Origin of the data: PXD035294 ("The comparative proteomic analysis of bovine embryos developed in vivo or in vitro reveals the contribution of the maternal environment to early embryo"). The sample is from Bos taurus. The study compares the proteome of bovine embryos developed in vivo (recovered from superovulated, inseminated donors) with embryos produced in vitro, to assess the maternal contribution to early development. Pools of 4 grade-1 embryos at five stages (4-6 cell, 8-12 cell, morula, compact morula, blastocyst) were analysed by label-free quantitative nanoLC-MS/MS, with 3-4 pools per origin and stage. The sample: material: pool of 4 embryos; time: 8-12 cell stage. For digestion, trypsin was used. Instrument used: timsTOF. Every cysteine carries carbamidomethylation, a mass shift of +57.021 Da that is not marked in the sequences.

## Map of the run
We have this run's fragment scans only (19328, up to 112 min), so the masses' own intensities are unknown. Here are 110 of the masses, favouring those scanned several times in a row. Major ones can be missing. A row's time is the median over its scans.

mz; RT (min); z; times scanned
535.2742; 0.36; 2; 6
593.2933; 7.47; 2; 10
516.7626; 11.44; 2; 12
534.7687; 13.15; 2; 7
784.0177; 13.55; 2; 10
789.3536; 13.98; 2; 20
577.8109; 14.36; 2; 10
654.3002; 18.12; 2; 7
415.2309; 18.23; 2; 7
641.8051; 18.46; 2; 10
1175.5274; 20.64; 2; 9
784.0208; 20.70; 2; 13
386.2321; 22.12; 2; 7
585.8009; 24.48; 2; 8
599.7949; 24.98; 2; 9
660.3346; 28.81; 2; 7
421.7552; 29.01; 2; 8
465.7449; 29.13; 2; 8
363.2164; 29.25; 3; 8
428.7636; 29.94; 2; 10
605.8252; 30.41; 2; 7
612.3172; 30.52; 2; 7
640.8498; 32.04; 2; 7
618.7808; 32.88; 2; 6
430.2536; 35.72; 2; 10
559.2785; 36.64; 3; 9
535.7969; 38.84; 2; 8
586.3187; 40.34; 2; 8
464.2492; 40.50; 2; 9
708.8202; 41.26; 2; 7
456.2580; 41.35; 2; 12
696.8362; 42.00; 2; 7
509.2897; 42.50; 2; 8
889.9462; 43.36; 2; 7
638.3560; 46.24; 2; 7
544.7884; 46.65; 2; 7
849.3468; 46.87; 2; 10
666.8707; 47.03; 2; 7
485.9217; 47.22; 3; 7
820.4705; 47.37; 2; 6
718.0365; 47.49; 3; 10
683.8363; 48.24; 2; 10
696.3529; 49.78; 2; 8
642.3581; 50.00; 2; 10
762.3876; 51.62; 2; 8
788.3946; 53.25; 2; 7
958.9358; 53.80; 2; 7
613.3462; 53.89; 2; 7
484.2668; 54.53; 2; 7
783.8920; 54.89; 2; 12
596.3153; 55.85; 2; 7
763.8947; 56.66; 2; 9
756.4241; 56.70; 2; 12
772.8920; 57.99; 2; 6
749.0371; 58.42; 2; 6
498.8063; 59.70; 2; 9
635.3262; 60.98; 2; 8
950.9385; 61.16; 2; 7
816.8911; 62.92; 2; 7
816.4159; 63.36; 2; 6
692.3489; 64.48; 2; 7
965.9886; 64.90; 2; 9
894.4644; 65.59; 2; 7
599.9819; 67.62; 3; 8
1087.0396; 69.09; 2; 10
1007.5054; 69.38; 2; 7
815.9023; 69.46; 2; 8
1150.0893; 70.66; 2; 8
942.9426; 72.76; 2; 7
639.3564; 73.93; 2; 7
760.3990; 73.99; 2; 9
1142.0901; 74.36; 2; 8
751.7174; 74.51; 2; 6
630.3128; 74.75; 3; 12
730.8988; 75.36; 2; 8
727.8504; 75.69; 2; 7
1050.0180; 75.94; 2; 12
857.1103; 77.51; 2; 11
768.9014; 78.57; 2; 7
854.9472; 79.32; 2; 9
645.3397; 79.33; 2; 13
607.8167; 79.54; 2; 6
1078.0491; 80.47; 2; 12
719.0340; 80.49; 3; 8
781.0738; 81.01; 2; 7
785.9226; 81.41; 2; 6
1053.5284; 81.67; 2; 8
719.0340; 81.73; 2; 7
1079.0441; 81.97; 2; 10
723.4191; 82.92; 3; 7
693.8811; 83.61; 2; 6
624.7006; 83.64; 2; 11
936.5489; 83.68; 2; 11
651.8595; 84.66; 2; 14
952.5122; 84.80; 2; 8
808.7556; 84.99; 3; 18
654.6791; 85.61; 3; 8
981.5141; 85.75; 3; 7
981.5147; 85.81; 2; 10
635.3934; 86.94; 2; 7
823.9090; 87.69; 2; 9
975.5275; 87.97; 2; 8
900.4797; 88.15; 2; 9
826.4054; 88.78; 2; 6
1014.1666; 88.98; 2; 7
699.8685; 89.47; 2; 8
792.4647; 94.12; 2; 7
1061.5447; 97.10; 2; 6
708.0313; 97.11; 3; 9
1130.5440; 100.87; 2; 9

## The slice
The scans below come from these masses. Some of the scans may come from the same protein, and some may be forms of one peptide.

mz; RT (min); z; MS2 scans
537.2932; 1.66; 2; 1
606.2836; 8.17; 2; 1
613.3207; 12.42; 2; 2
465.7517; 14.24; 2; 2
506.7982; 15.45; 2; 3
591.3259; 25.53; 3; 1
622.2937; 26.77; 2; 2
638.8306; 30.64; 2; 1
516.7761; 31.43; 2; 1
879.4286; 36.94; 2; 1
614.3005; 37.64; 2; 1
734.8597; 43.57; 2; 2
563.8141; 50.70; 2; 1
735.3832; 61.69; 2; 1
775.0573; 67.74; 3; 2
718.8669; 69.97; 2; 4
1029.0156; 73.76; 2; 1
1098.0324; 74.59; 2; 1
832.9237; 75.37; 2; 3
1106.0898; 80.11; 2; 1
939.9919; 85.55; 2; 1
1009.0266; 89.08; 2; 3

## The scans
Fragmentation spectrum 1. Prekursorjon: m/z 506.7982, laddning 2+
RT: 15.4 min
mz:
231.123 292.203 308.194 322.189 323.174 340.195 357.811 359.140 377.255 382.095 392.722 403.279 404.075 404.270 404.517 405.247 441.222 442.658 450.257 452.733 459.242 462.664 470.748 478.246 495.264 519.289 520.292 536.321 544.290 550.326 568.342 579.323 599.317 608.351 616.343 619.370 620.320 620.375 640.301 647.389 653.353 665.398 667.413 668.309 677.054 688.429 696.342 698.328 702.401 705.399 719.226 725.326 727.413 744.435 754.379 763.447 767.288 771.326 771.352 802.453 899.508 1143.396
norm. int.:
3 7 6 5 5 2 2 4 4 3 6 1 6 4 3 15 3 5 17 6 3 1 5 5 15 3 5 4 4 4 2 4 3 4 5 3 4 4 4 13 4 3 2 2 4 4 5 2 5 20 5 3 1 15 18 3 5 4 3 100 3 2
Likeliest peptide: IPPPLPNKH (likely)
From: Creatine kinase U-type, mitochondrial (CKMT1, Q9TTK8), if the peptide is right
Fragment matches: 495.264 [y4+] | 608.351 [y5+] | 705.399 [y6+] | 802.453 [y7+] | 899.508 [y8+] | 450.257 [y8++] | 308.194 [b3+] | 405.247 [b4+] | 377.255 [a4+] | 340.195 [PNK internal] | 519.289 [PPLPN internal] | 616.343 [PPPLPN internal]

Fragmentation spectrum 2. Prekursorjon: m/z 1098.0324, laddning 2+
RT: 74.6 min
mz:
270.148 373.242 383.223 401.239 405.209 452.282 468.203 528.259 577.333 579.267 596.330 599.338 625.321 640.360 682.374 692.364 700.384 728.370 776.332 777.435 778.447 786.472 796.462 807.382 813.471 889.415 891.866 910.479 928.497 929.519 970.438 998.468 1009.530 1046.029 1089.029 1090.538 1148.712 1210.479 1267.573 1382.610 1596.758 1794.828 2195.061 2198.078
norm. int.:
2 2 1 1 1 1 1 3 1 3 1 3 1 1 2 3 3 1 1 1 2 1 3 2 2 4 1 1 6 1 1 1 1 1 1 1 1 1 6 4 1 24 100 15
Likeliest peptide: LSSLPTTLDPAEYDISSETR (confident)
From: NADH dehydrogenase [ubiquinone] 1 beta subcomplex subunit 4 (NDUFB4, P48305)
Fragment matches: 405.209 [y3+] | 579.267 [y5+] | 692.364 [y6+] | 807.382 [y7+] | 970.438 [y8+] | 1267.573 [y11+] | 1382.610 [y12+] | 1596.758 [y14+] | 1794.828 [y16+] | 401.239 [b4+] | 599.338 [b6+] | 700.384 [b7+] | 813.471 [b8+] | 928.497 [b9+] | 889.415 [y16-NH3++] | 270.148 [b3-H2O+] | 383.223 [b4-H2O+] | 682.374 [b7-H2O+] | 910.479 [b9-H2O+] | 373.242 [a4+] | 1089.029 [p-H2O++] | 2195.061 [p+] | 625.321 [PTTLDP internal]

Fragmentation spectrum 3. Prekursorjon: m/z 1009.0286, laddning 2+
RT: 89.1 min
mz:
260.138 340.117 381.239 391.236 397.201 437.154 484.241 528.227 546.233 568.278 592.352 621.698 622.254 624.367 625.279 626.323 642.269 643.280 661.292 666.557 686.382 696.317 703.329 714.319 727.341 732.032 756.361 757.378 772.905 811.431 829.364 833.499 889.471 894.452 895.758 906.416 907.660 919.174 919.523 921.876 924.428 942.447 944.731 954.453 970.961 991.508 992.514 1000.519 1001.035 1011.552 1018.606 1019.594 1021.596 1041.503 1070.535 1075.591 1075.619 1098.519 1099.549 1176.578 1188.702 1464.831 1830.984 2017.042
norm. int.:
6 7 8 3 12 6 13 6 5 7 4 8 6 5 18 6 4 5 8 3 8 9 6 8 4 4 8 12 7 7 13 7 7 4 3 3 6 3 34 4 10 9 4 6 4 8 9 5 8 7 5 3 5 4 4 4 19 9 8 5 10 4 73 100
Likeliest peptide: GEPISTEDLGVSGALTVLMK (probable)
From: C-1-tetrahydrofolate synthase, cytoplasmic (MTHFD1, A4FUD0)
Fragment matches: 391.236 [y3+] | 919.523 [y9+] | 1018.606 [y10+] | 1075.619 [y11+] | 1188.702 [y12+] | 1830.984 [y18+] | 397.201 [b4+] | 484.241 [b5+] | 714.319 [b7+] | 829.364 [b8+] | 942.447 [b9+] | 1098.519 [b11+] | 696.317 [b7-H2O+] | 924.428 [b9-H2O+] | 1070.535 [a11+] | 1000.519 [p-NH3++] | 2017.042 [p+]

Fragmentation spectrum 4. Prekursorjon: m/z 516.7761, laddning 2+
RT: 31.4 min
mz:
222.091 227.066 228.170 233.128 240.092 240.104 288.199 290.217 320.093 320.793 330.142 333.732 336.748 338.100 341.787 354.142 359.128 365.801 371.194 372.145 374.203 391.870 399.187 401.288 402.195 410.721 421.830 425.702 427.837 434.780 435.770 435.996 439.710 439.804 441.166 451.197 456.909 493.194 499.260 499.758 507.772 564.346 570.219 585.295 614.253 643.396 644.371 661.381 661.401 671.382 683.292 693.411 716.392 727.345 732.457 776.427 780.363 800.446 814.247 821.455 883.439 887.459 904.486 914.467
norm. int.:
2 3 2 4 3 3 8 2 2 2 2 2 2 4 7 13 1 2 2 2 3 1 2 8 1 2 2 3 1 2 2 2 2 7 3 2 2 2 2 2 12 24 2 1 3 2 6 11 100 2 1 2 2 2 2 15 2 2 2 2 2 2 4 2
Likeliest peptide: QQDPYLLR (confident)
From: Transducin beta-like protein 2 (TBL2, Q0P5H6)
Fragment matches: 288.199 [y2+] | 401.288 [y3+] | 564.346 [y4+] | 661.401 [y5+] | 776.427 [y6+] | 904.486 [y7+] | 372.145 [b3+] | 644.371 [y5-NH3+] | 887.459 [y7-NH3+] | 354.142 [b3-H2O+] | 451.197 [b4-H2O+] | 614.253 [b5-H2O+] | 727.345 [b6-H2O+] | 507.772 [p-H2O++]

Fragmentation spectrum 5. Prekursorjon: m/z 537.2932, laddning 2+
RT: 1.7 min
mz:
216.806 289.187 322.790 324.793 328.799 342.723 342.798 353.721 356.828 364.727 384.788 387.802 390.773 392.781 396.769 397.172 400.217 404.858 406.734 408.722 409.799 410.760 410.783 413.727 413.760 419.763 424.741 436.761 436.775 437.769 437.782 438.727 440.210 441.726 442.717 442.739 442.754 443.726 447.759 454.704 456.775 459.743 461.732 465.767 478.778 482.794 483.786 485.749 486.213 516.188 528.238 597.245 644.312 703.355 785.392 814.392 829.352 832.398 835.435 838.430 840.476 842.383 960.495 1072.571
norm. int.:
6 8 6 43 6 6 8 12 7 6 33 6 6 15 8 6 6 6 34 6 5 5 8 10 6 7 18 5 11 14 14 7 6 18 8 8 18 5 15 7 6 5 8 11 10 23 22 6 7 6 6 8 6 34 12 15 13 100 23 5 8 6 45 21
Likeliest peptide: IKEGVEEAAK (probable)
From: Mitochondrial import inner membrane translocase subunit TIM44 (TIMM44, E1B844)
Fragment matches: 289.187 [y3+] | 703.355 [y7+] | 832.398 [y8+] | 960.495 [y9+] | 785.392 [b7+] | 400.217 [y4-H2O+] | 814.392 [y8-H2O+] | 838.430 [b8-H2O+]

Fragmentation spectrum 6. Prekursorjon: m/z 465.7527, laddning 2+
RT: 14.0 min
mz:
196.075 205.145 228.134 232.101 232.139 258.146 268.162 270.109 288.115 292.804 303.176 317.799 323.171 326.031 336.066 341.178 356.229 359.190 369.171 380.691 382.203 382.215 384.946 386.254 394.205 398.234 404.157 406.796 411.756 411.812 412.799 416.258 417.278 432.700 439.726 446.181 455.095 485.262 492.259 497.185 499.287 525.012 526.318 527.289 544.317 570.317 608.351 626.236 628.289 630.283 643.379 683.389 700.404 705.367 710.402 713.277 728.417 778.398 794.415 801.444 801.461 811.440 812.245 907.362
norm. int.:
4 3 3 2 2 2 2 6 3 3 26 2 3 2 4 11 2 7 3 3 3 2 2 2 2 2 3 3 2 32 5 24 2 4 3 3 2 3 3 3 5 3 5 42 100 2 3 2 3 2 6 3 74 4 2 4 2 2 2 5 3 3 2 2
Likeliest peptide: ETGVQIAGR (confident)
From: C-1-tetrahydrofolate synthase, cytoplasmic (MTHFD1, A4FUD0)
Fragment matches: 232.139 [y2+] | 303.176 [y3+] | 416.258 [y4+] | 544.317 [y5+] | 643.379 [y6+] | 700.404 [y7+] | 801.461 [y8+] | 288.115 [b3+] | 527.289 [y5-NH3+] | 270.109 [b3-H2O+] | 369.171 [b4-H2O+] | 228.134 [VQ internal] | 398.234 [GVQI internal]

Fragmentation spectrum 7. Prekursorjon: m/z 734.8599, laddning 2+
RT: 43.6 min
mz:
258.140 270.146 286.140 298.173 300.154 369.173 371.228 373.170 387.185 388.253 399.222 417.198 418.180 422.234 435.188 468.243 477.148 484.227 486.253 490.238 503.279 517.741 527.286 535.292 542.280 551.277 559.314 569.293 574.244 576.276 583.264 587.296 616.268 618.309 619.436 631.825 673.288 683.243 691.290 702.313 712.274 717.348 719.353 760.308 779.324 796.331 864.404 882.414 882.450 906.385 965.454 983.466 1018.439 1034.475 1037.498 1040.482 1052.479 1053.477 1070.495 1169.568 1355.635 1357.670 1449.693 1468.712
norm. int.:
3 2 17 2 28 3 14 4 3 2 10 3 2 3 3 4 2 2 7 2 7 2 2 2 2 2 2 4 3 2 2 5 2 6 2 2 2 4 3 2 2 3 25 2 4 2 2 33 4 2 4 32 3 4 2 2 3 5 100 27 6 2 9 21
Likeliest peptide: LGEVSTYTDDLQK (confident)
From: Apolipoprotein A-IV (APOA4, Q32PJ2)
Fragment matches: 388.253 [y3+] | 503.279 [y4+] | 618.309 [y5+] | 719.353 [y6+] | 882.414 [y7+] | 983.466 [y8+] | 1070.495 [y9+] | 1169.568 [y10+] | 1355.635 [y12+] | 300.154 [b3+] | 399.222 [b4+] | 486.253 [b5+] | 587.296 [b6+] | 371.228 [y3-NH3+] | 864.404 [y7-H2O+] | 965.454 [y8-H2O+] | 1052.479 [y9-H2O+] | 1053.477 [y9-NH3+] | 576.276 [y10-H2O++] | 468.243 [b5-H2O+] | 569.293 [b6-H2O+] | 1468.712 [p+] | 286.140 [GEV internal] | 373.170 [GEVS internal] | 417.198 [EVST internal]

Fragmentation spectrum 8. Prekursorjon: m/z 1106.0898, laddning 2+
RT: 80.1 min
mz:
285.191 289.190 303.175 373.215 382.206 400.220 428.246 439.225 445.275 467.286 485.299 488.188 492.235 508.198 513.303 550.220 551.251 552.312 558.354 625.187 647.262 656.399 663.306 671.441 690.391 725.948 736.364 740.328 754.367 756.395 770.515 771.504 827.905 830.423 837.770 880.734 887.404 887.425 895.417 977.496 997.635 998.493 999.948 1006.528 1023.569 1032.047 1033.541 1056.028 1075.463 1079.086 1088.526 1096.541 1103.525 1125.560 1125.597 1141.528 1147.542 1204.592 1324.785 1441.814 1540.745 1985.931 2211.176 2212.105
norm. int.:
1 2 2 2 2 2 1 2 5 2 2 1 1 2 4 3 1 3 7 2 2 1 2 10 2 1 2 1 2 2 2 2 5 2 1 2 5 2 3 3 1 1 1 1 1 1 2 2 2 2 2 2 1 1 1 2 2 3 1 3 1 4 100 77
Likeliest peptide: LGAASLGSDDPETQVVLINAIK (probable)
From: Talin 2 (TLN2, F1MQI1)
Fragment matches: 445.275 [y4+] | 558.354 [y5+] | 671.441 [y6+] | 770.515 [y7+] | 997.635 [y9+] | 1324.785 [y12+] | 400.220 [b5+] | 513.303 [b6+] | 887.404 [b10+] | 1540.745 [b16+] | 428.246 [y4-NH3+] | 382.206 [b5-H2O+] | 552.312 [b7-H2O+] | 754.367 [b9-H2O+] | 2211.176 [p+]

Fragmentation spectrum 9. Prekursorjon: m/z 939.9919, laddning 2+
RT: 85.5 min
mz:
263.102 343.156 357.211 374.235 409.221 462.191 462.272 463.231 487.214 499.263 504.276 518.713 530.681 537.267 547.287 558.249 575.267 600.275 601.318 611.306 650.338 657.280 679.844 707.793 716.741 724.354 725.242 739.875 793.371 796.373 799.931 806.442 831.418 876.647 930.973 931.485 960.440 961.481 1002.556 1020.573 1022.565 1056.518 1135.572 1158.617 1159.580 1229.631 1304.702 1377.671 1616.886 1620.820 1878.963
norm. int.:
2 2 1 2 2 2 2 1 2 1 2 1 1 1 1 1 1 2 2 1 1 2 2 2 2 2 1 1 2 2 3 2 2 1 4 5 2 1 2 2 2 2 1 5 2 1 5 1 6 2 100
Likeliest peptide: FDAQLFHTIGVEFLNK (confident)
From: small monomeric GTPase (RAB9A, Q08DW1)
Fragment matches: 374.235 [y3+] | 806.442 [y7+] | 1020.573 [y9+] | 1304.702 [y11+] | 1616.886 [y14+] | 263.102 [b2+] | 462.191 [b4+] | 960.440 [b8+] | 537.267 [b9++] | 1229.631 [b11+] | 679.844 [b12++] | 357.211 [y3-NH3+] | 504.276 [y4-NH3+] | 1002.556 [y9-H2O+] | 799.931 [y14-H2O++] | 558.249 [b5-NH3+] | 1056.518 [b9-NH3+] | 930.973 [p-H2O++] | 931.485 [p-NH3++] | 1878.963 [p+] | 409.221 [HTIG internal] | 499.263 [LFHT internal]

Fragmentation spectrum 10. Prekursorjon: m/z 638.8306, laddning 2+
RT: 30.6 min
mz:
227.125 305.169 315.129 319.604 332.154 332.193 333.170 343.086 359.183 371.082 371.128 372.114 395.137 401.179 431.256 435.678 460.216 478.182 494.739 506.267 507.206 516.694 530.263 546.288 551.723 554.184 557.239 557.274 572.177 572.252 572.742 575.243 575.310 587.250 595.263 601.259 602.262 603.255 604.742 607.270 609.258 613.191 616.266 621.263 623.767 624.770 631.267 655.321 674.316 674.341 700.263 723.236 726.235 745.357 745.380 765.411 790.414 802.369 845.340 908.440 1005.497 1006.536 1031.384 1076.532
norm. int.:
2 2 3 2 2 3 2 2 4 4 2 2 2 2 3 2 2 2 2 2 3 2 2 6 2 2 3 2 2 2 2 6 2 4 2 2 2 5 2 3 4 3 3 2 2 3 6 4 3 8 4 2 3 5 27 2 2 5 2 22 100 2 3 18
Likeliest peptide: SLAPYAQDVQGK (confident)
From: Apolipoprotein A-IV (APOA4, Q32PJ2)
Fragment matches: 332.193 [y3+] | 431.256 [y4+] | 546.288 [y5+] | 674.341 [y6+] | 745.380 [y7+] | 908.440 [y8+] | 1005.497 [y9+] | 1076.532 [y10+] | 494.739 [y9-NH3++] | 530.263 [y10-NH3++] | 315.129 [AQD internal] | 460.216 [PYAQ internal] | 575.243 [PYAQD internal] | 674.316 [PYAQDV internal]

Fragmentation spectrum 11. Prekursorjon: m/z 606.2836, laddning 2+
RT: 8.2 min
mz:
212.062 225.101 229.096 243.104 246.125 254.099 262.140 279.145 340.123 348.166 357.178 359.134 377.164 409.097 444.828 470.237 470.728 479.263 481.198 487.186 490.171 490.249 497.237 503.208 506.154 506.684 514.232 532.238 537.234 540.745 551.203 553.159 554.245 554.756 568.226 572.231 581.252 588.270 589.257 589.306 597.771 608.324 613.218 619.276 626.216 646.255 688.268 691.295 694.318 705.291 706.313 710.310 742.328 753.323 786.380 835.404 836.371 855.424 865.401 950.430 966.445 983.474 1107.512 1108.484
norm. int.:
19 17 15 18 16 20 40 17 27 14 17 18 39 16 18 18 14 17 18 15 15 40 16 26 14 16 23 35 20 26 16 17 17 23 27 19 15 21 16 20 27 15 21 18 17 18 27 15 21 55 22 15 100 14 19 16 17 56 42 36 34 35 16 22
Likeliest peptide: NNQIDHIDDK (confident)
From: Lumican (LUM, Q05443)
Fragment matches: 262.140 [y2+] | 377.164 [y3+] | 490.249 [y4+] | 742.328 [y6+] | 855.424 [y7+] | 983.474 [y8+] | 229.096 [b2+] | 470.237 [b4+] | 835.404 [b7+] | 950.430 [b8+] | 966.445 [y8-NH3+] | 540.745 [y9-NH3++] | 340.123 [b3-NH3+] | 568.226 [b5-NH3+] | 705.291 [b6-NH3+] | 597.771 [p-NH3++] | 357.178 [QID internal] | 479.263 [IDHI internal]

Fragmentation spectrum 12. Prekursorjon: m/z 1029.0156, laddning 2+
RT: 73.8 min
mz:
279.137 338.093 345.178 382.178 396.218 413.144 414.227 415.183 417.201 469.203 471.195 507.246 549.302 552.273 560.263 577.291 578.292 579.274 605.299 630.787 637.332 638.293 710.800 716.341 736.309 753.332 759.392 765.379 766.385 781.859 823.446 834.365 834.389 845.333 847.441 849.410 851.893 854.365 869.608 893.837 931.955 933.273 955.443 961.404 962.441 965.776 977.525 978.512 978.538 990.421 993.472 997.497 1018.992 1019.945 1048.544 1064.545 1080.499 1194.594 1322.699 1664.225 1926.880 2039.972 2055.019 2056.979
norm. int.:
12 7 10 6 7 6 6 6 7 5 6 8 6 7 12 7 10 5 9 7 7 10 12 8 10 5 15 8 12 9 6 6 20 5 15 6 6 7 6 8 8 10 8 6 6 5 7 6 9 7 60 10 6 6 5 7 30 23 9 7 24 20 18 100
Likeliest peptide: VVSQYSSLLSPMSVDAVM[Oxidation]K (probable)
From: T-complex protein 1 subunit delta (CCT4, Q2T9X2)
Fragment matches: 579.274 [y5+] | 765.379 [y7+] | 993.472 [y9+] | 1080.499 [y10+] | 414.227 [b4+] | 577.291 [b5+] | 977.525 [b9+] | 1064.545 [b10+] | 396.218 [b4-H2O+] | 560.263 [b5-NH3+]

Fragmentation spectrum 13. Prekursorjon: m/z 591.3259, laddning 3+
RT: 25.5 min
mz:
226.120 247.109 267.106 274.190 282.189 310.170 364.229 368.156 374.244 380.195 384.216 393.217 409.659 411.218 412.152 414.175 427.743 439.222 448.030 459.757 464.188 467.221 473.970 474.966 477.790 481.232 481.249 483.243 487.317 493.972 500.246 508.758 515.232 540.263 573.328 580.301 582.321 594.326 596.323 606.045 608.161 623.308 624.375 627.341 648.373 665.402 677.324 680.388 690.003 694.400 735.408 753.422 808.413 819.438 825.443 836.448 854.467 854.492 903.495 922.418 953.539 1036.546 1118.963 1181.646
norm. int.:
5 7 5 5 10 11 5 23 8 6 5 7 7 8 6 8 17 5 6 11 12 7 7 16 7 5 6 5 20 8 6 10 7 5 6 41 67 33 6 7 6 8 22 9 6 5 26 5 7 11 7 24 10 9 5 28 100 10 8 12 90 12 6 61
Likeliest peptide: YTGLREVVTEHLINK (confident)
From: Cullin-3 (CUL3, A0AAA9T669)
Fragment matches: 374.244 [y3+] | 487.317 [y4+] | 624.375 [y5+] | 753.422 [y6+] | 854.467 [y7+] | 427.743 [y7++] | 953.539 [y8+] | 1181.646 [y10+] | 819.438 [b7+] | 459.757 [b8++] | 735.408 [y6-H2O+] | 836.448 [y7-H2O+] | 582.321 [y10-H2O++] | 247.109 [b2-H2O+] | 267.106 [EH internal] | 368.156 [TEH internal] | 380.195 [EHL internal] | 467.221 [VTEH internal]

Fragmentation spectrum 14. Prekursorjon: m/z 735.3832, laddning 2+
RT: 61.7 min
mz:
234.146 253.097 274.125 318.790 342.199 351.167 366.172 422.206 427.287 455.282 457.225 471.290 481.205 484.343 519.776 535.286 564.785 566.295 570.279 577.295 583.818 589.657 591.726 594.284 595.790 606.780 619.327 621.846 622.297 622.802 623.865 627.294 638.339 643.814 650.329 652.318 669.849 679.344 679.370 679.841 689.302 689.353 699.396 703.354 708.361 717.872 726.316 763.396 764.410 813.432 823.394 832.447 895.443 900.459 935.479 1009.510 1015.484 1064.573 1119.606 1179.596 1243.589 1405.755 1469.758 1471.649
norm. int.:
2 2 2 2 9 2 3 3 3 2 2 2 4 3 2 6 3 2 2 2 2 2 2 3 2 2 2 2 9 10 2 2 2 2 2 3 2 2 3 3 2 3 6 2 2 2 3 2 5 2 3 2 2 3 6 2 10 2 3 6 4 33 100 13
Likeliest peptide: ILDIDHIDLAM[Oxidation]GK (confident)
From: Mitochondrial import inner membrane translocase subunit TIM44 (TIMM44, E1B844)
Fragment matches: 351.167 [y3+] | 422.206 [y4+] | 535.286 [y5+] | 763.396 [y7+] | 900.459 [y8+] | 1015.484 [y9+] | 564.785 [y10++] | 1243.589 [y11+] | 622.297 [y11++] | 342.199 [b3+] | 455.282 [b4+] | 935.479 [b8+] | 1119.606 [b10+] | 471.290 [y5-CH4SO+] | 699.396 [y7-CH4SO+] | 1179.596 [y11-CH4SO+] | 689.353 [b6-H2O+] | 427.287 [a4+] | 1469.758 [p+] | 366.172 [IDH internal] | 457.225 [LDID internal] | 622.802 [y11++ isotope]

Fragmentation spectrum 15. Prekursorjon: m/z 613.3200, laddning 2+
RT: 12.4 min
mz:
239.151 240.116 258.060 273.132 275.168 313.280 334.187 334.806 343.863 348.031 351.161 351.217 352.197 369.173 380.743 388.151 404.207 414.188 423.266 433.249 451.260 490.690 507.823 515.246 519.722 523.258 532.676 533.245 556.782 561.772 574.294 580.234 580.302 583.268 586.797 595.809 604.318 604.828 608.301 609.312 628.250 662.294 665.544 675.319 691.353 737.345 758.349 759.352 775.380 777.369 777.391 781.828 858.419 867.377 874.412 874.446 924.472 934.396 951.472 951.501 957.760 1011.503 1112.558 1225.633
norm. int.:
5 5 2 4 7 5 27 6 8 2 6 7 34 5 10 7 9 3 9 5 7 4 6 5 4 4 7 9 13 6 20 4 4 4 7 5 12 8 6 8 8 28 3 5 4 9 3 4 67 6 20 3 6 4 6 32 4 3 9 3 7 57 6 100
Likeliest peptide: LTHVLEEEQK (confident)
From: Ubiquinone biosynthesis protein COQ9, mitochondrial (COQ9, Q2NL34)
Fragment matches: 275.168 [y2+] | 404.207 [y3+] | 533.245 [y4+] | 662.294 [y5+] | 775.380 [y6+] | 874.446 [y7+] | 1011.503 [y8+] | 1112.558 [y9+] | 556.782 [y9++] | 352.197 [b3+] | 451.260 [b4+] | 951.472 [b8+] | 515.246 [y4-H2O+] | 758.349 [y6-NH3+] | 334.187 [b3-H2O+] | 433.249 [b4-H2O+] | 423.266 [a4+] | 604.318 [p-H2O++] | 1225.633 [p+]

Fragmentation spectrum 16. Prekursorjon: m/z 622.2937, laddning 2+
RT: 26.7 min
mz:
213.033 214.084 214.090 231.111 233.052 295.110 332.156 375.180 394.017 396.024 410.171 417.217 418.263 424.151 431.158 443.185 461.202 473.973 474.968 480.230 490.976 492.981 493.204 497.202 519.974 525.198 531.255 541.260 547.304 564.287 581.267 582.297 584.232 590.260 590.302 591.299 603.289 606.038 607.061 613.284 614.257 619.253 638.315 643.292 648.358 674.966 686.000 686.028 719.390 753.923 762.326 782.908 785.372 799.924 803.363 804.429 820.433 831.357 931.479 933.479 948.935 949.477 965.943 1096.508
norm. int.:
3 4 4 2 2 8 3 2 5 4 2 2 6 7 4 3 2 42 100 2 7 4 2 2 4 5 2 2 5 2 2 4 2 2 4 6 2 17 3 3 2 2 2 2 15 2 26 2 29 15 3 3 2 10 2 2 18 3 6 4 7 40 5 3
Likeliest peptide: FM[Oxidation]ETATESLAK (confident)
From: Fetuin-B (FETUB, Q58D62)
Fragment matches: 418.263 [y4+] | 547.304 [y5+] | 648.358 [y6+] | 719.390 [y7+] | 820.433 [y8+] | 949.477 [y9+] | 1096.508 [y10+] | 295.110 [b2+] | 424.151 [b3+] | 525.198 [b4+] | 231.111 [b2-CH4SO+] | 461.202 [b4-CH4SO+] | 762.326 [b7-CH4SO+] | 497.202 [a4+] | 613.284 [p-H2O++]

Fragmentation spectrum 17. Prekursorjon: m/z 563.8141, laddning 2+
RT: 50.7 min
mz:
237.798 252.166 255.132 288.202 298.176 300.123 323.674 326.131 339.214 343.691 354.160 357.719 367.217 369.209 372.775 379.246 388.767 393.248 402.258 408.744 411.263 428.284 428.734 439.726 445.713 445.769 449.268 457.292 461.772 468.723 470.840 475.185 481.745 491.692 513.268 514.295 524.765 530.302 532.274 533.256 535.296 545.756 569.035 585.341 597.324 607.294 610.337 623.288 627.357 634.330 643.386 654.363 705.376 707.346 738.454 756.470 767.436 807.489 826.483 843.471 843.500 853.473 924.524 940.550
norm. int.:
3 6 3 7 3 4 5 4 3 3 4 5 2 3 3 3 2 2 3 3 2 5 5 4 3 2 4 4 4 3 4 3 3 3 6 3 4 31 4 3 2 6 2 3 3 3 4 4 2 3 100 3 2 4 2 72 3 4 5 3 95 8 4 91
Likeliest peptide: ADPSILQNLR (confident)
From: Coiled-coil domain-containing protein 93 (CCDC93, A0AAA9RRF6)
Fragment matches: 288.202 [y2+] | 530.302 [y4+] | 643.386 [y5+] | 756.470 [y6+] | 843.500 [y7+] | 940.550 [y8+] | 597.324 [b6+] | 826.483 [y7-NH3+] | 461.772 [y8-H2O++] | 298.176 [PSI internal]

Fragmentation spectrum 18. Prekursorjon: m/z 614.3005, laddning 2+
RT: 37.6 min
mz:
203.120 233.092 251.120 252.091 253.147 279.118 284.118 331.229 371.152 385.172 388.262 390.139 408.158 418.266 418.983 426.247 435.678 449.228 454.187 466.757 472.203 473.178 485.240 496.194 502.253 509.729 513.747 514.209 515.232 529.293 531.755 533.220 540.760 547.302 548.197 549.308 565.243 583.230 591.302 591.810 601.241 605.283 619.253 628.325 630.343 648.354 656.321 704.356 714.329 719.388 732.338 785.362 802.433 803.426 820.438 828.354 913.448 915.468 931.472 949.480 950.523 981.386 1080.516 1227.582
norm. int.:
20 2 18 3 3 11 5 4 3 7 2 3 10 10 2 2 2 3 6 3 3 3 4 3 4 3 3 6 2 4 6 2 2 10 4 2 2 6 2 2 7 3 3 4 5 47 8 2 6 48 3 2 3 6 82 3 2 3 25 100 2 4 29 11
Compared with scan 16, this peptide measures about 15.99 Da lighter. Shared peaks include that scan's y4+, y5+, y6+, y7+, y8+ and y9+. Shifted by that mass: scan 16's b2+ to 279.118, b3+ to 408.158, y10+ to 1080.516.
Likeliest peptide: FMETATESLAK (confident)
From: Fetuin-B (FETUB, Q58D62)
Fragment matches: 331.229 [y3+] | 418.266 [y4+] | 547.302 [y5+] | 648.354 [y6+] | 719.388 [y7+] | 820.438 [y8+] | 949.480 [y9+] | 1080.516 [y10+] | 540.760 [y10++] | 279.118 [b2+] | 408.158 [b3+] | 529.293 [y5-H2O+] | 630.343 [y6-H2O+] | 802.433 [y8-H2O+] | 803.426 [y8-NH3+] | 931.472 [y9-H2O+] | 531.755 [y10-H2O++] | 251.120 [a2+] | 605.283 [p-H2O++] | 1227.582 [p+]

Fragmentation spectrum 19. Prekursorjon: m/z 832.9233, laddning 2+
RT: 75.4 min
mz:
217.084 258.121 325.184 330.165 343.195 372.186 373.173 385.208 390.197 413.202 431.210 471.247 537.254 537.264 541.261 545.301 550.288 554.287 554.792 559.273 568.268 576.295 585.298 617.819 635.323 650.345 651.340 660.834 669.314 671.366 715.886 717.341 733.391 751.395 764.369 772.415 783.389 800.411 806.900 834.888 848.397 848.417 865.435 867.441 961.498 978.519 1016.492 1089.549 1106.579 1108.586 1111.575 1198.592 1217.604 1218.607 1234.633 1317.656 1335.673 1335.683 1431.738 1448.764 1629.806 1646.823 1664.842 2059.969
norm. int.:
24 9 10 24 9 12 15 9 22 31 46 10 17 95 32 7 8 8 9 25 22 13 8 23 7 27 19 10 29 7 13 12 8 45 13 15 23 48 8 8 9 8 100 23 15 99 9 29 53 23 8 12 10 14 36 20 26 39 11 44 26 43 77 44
Likeliest peptide: SELTQQLNTLFQDK (confident)
From: Apolipoprotein A-IV (APOA4, Q32PJ2)
Fragment matches: 390.197 [y3+] | 537.264 [y4+] | 650.345 [y5+] | 751.395 [y6+] | 865.435 [y7+] | 978.519 [y8+] | 1106.579 [y9+] | 1234.633 [y10+] | 617.819 [y10++] | 1335.683 [y11+] | 1448.764 [y12+] | 217.084 [b2+] | 330.165 [b3+] | 431.210 [b4+] | 559.273 [b5+] | 800.411 [b7+] | 372.186 [y3-H2O+] | 373.173 [y3-NH3+] | 733.391 [y6-H2O+] | 848.417 [y7-NH3+] | 961.498 [y8-NH3+] | 1089.549 [y9-NH3+] | 1217.604 [y10-NH3+] | 1317.656 [y11-H2O+] | 1431.738 [y12-NH3+] | 715.886 [y12-H2O++] | 413.202 [b4-H2O+] | 541.261 [b5-H2O+] | 669.314 [b6-H2O+] | 783.389 [b7-NH3+] | 772.415 [a7+] | 1664.842 [p+] | 325.184 [LTQ-H2O internal] | 343.195 [LTQ internal] | 1218.607 [y10-NH3+ isotope]

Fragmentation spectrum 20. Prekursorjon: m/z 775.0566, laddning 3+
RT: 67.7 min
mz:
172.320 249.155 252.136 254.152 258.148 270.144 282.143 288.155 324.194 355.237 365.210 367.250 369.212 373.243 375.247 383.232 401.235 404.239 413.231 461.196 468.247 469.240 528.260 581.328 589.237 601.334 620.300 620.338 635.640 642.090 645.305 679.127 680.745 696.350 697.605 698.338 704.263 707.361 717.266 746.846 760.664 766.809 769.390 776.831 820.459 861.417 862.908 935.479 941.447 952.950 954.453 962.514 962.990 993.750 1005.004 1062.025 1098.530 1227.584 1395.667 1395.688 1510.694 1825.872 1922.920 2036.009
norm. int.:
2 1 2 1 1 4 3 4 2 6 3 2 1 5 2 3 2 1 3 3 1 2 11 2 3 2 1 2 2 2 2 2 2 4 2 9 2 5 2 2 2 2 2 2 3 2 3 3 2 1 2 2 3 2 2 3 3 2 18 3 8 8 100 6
Compared with scan 2, this peptide measures about 128.10 Da heavier. Shared peaks include that scan's b4+. Moved by the same mass: that scan's y5+ to 707.361 (y6+ here), y6+ to 820.459 (y7+ here), y7+ to 935.479 (y8+ here), y8+ to 1098.530 (y9+ here), y11+ to 1395.667 (y12+ here).
Likeliest peptide: LSSLPTTLDPAEYDISSETRK (confident)
From: NADH dehydrogenase [ubiquinone] 1 beta subcomplex subunit 4 (NDUFB4, P48305)
Fragment matches: 620.338 [y5+] | 707.361 [y6+] | 820.459 [y7+] | 935.479 [y8+] | 468.247 [y8++] | 1098.530 [y9+] | 1227.584 [y10+] | 1395.667 [y12+] | 698.338 [y12++] | 1510.694 [y13+] | 862.908 [y15++] | 1825.872 [y16+] | 1922.920 [y17+] | 2036.009 [y18+] | 1062.025 [y19++] | 288.155 [b3+] | 401.235 [b4+] | 258.148 [y4-H2O++] | 746.846 [y13-H2O++] | 952.950 [y17-H2O++] | 270.144 [b3-H2O+] | 383.232 [b4-H2O+] | 581.328 [b6-H2O+] | 373.243 [a4+] | 769.390 [p-NH3+++] | 528.260 [PTTLD internal]

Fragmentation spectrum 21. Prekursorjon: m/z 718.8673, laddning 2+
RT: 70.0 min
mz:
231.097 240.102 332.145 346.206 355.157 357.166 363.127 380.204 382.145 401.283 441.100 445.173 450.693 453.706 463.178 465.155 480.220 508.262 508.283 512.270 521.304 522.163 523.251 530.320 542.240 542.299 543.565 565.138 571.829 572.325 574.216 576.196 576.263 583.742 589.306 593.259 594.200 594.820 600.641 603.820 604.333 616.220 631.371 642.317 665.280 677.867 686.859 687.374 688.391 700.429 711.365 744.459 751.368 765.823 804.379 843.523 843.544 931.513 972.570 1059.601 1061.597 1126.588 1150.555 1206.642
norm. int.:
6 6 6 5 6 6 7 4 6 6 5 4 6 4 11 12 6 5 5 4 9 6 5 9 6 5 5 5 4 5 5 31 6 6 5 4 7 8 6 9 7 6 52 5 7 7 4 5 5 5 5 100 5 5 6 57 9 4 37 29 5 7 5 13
Likeliest peptide: TEM[Oxidation]SEVLTEILR (confident)
From: Mitochondrial import inner membrane translocase subunit TIM44 (TIMM44, E1B844)
Fragment matches: 401.283 [y3+] | 530.320 [y4+] | 631.371 [y5+] | 744.459 [y6+] | 843.523 [y7+] | 972.570 [y8+] | 1059.601 [y9+] | 1206.642 [y10+] | 603.820 [y10++] | 231.097 [b2+] | 465.155 [b4+] | 594.200 [b5+] | 521.304 [y9-H2O++] | 594.820 [y10-H2O++] | 576.196 [b5-H2O+]

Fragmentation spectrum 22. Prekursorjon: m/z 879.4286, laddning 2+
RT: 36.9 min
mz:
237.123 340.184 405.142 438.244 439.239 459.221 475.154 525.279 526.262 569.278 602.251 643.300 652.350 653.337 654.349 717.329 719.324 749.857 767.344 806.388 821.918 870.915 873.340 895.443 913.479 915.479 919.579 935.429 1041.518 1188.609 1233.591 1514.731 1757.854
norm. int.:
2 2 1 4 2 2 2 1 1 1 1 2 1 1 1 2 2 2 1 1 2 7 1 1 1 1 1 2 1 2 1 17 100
Likeliest peptide: DKPDNFQLFQSPHGK (confident)
From: Serotransferrin (TF, Q29443)
Fragment matches: 438.244 [y4+] | 525.279 [y5+] | 653.337 [y6+] | 913.479 [y8+] | 1188.609 [y10+] | 1514.731 [y13+] | 821.918 [y14++] | 717.329 [b6+] | 1233.591 [b10+] | 806.388 [b14++] | 870.915 [p-NH3++] | 1757.854 [p+]

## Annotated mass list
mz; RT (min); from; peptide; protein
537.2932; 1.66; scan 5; IKEGVEEAAK; TIMM44
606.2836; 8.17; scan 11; NNQIDHIDDK; LUM
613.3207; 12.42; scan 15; LTHVLEEEQK; COQ9
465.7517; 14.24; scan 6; ETGVQIAGR; MTHFD1
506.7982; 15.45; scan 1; IPPPLPNKH (uncertain); CKMT1, if the peptide is right
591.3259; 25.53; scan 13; YTGLREVVTEHLINK; CUL3
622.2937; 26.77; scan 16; FM[Oxidation]ETATESLAK; FETUB
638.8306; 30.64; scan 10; SLAPYAQDVQGK; APOA4
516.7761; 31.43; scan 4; QQDPYLLR; TBL2
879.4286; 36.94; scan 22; DKPDNFQLFQSPHGK; TF
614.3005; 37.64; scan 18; FMETATESLAK; FETUB
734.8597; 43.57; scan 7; LGEVSTYTDDLQK; APOA4
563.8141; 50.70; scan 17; ADPSILQNLR; CCDC93
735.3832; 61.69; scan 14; ILDIDHIDLAM[Oxidation]GK; TIMM44
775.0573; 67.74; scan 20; LSSLPTTLDPAEYDISSETRK; NDUFB4
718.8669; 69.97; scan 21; TEM[Oxidation]SEVLTEILR; TIMM44
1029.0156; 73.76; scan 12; VVSQYSSLLSPMSVDAVM[Oxidation]K; CCT4
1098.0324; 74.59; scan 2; LSSLPTTLDPAEYDISSETR; NDUFB4
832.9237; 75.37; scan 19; SELTQQLNTLFQDK; APOA4
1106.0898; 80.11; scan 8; LGAASLGSDDPETQVVLINAIK; TLN2
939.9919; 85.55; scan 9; FDAQLFHTIGVEFLNK; RAB9A
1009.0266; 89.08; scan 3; GEPISTEDLGVSGALTVLMK; MTHFD1

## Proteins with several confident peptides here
- Scans 2 and 20: 2 peptides of NADH dehydrogenase [ubiquinone] 1 beta subcomplex subunit 4 (NDUFB4, P48305). These scans cover residues 11-31 of its 129 residues.
- Scans 3 and 6: 2 peptides of C-1-tetrahydrofolate synthase, cytoplasmic (MTHFD1, A4FUD0). These scans cover residues 158-166 and 597-616 of its 935 residues.
- Scans 5, 14 and 21: 3 peptides of Mitochondrial import inner membrane translocase subunit TIM44 (TIMM44, E1B844). These scans cover residues 147-156, 296-307 and 371-383 of its 459 residues.
- Scans 7, 10 and 19: 3 peptides of Apolipoprotein A-IV (APOA4, Q32PJ2). These scans cover residues 52-78 and 222-233 of its 380 residues.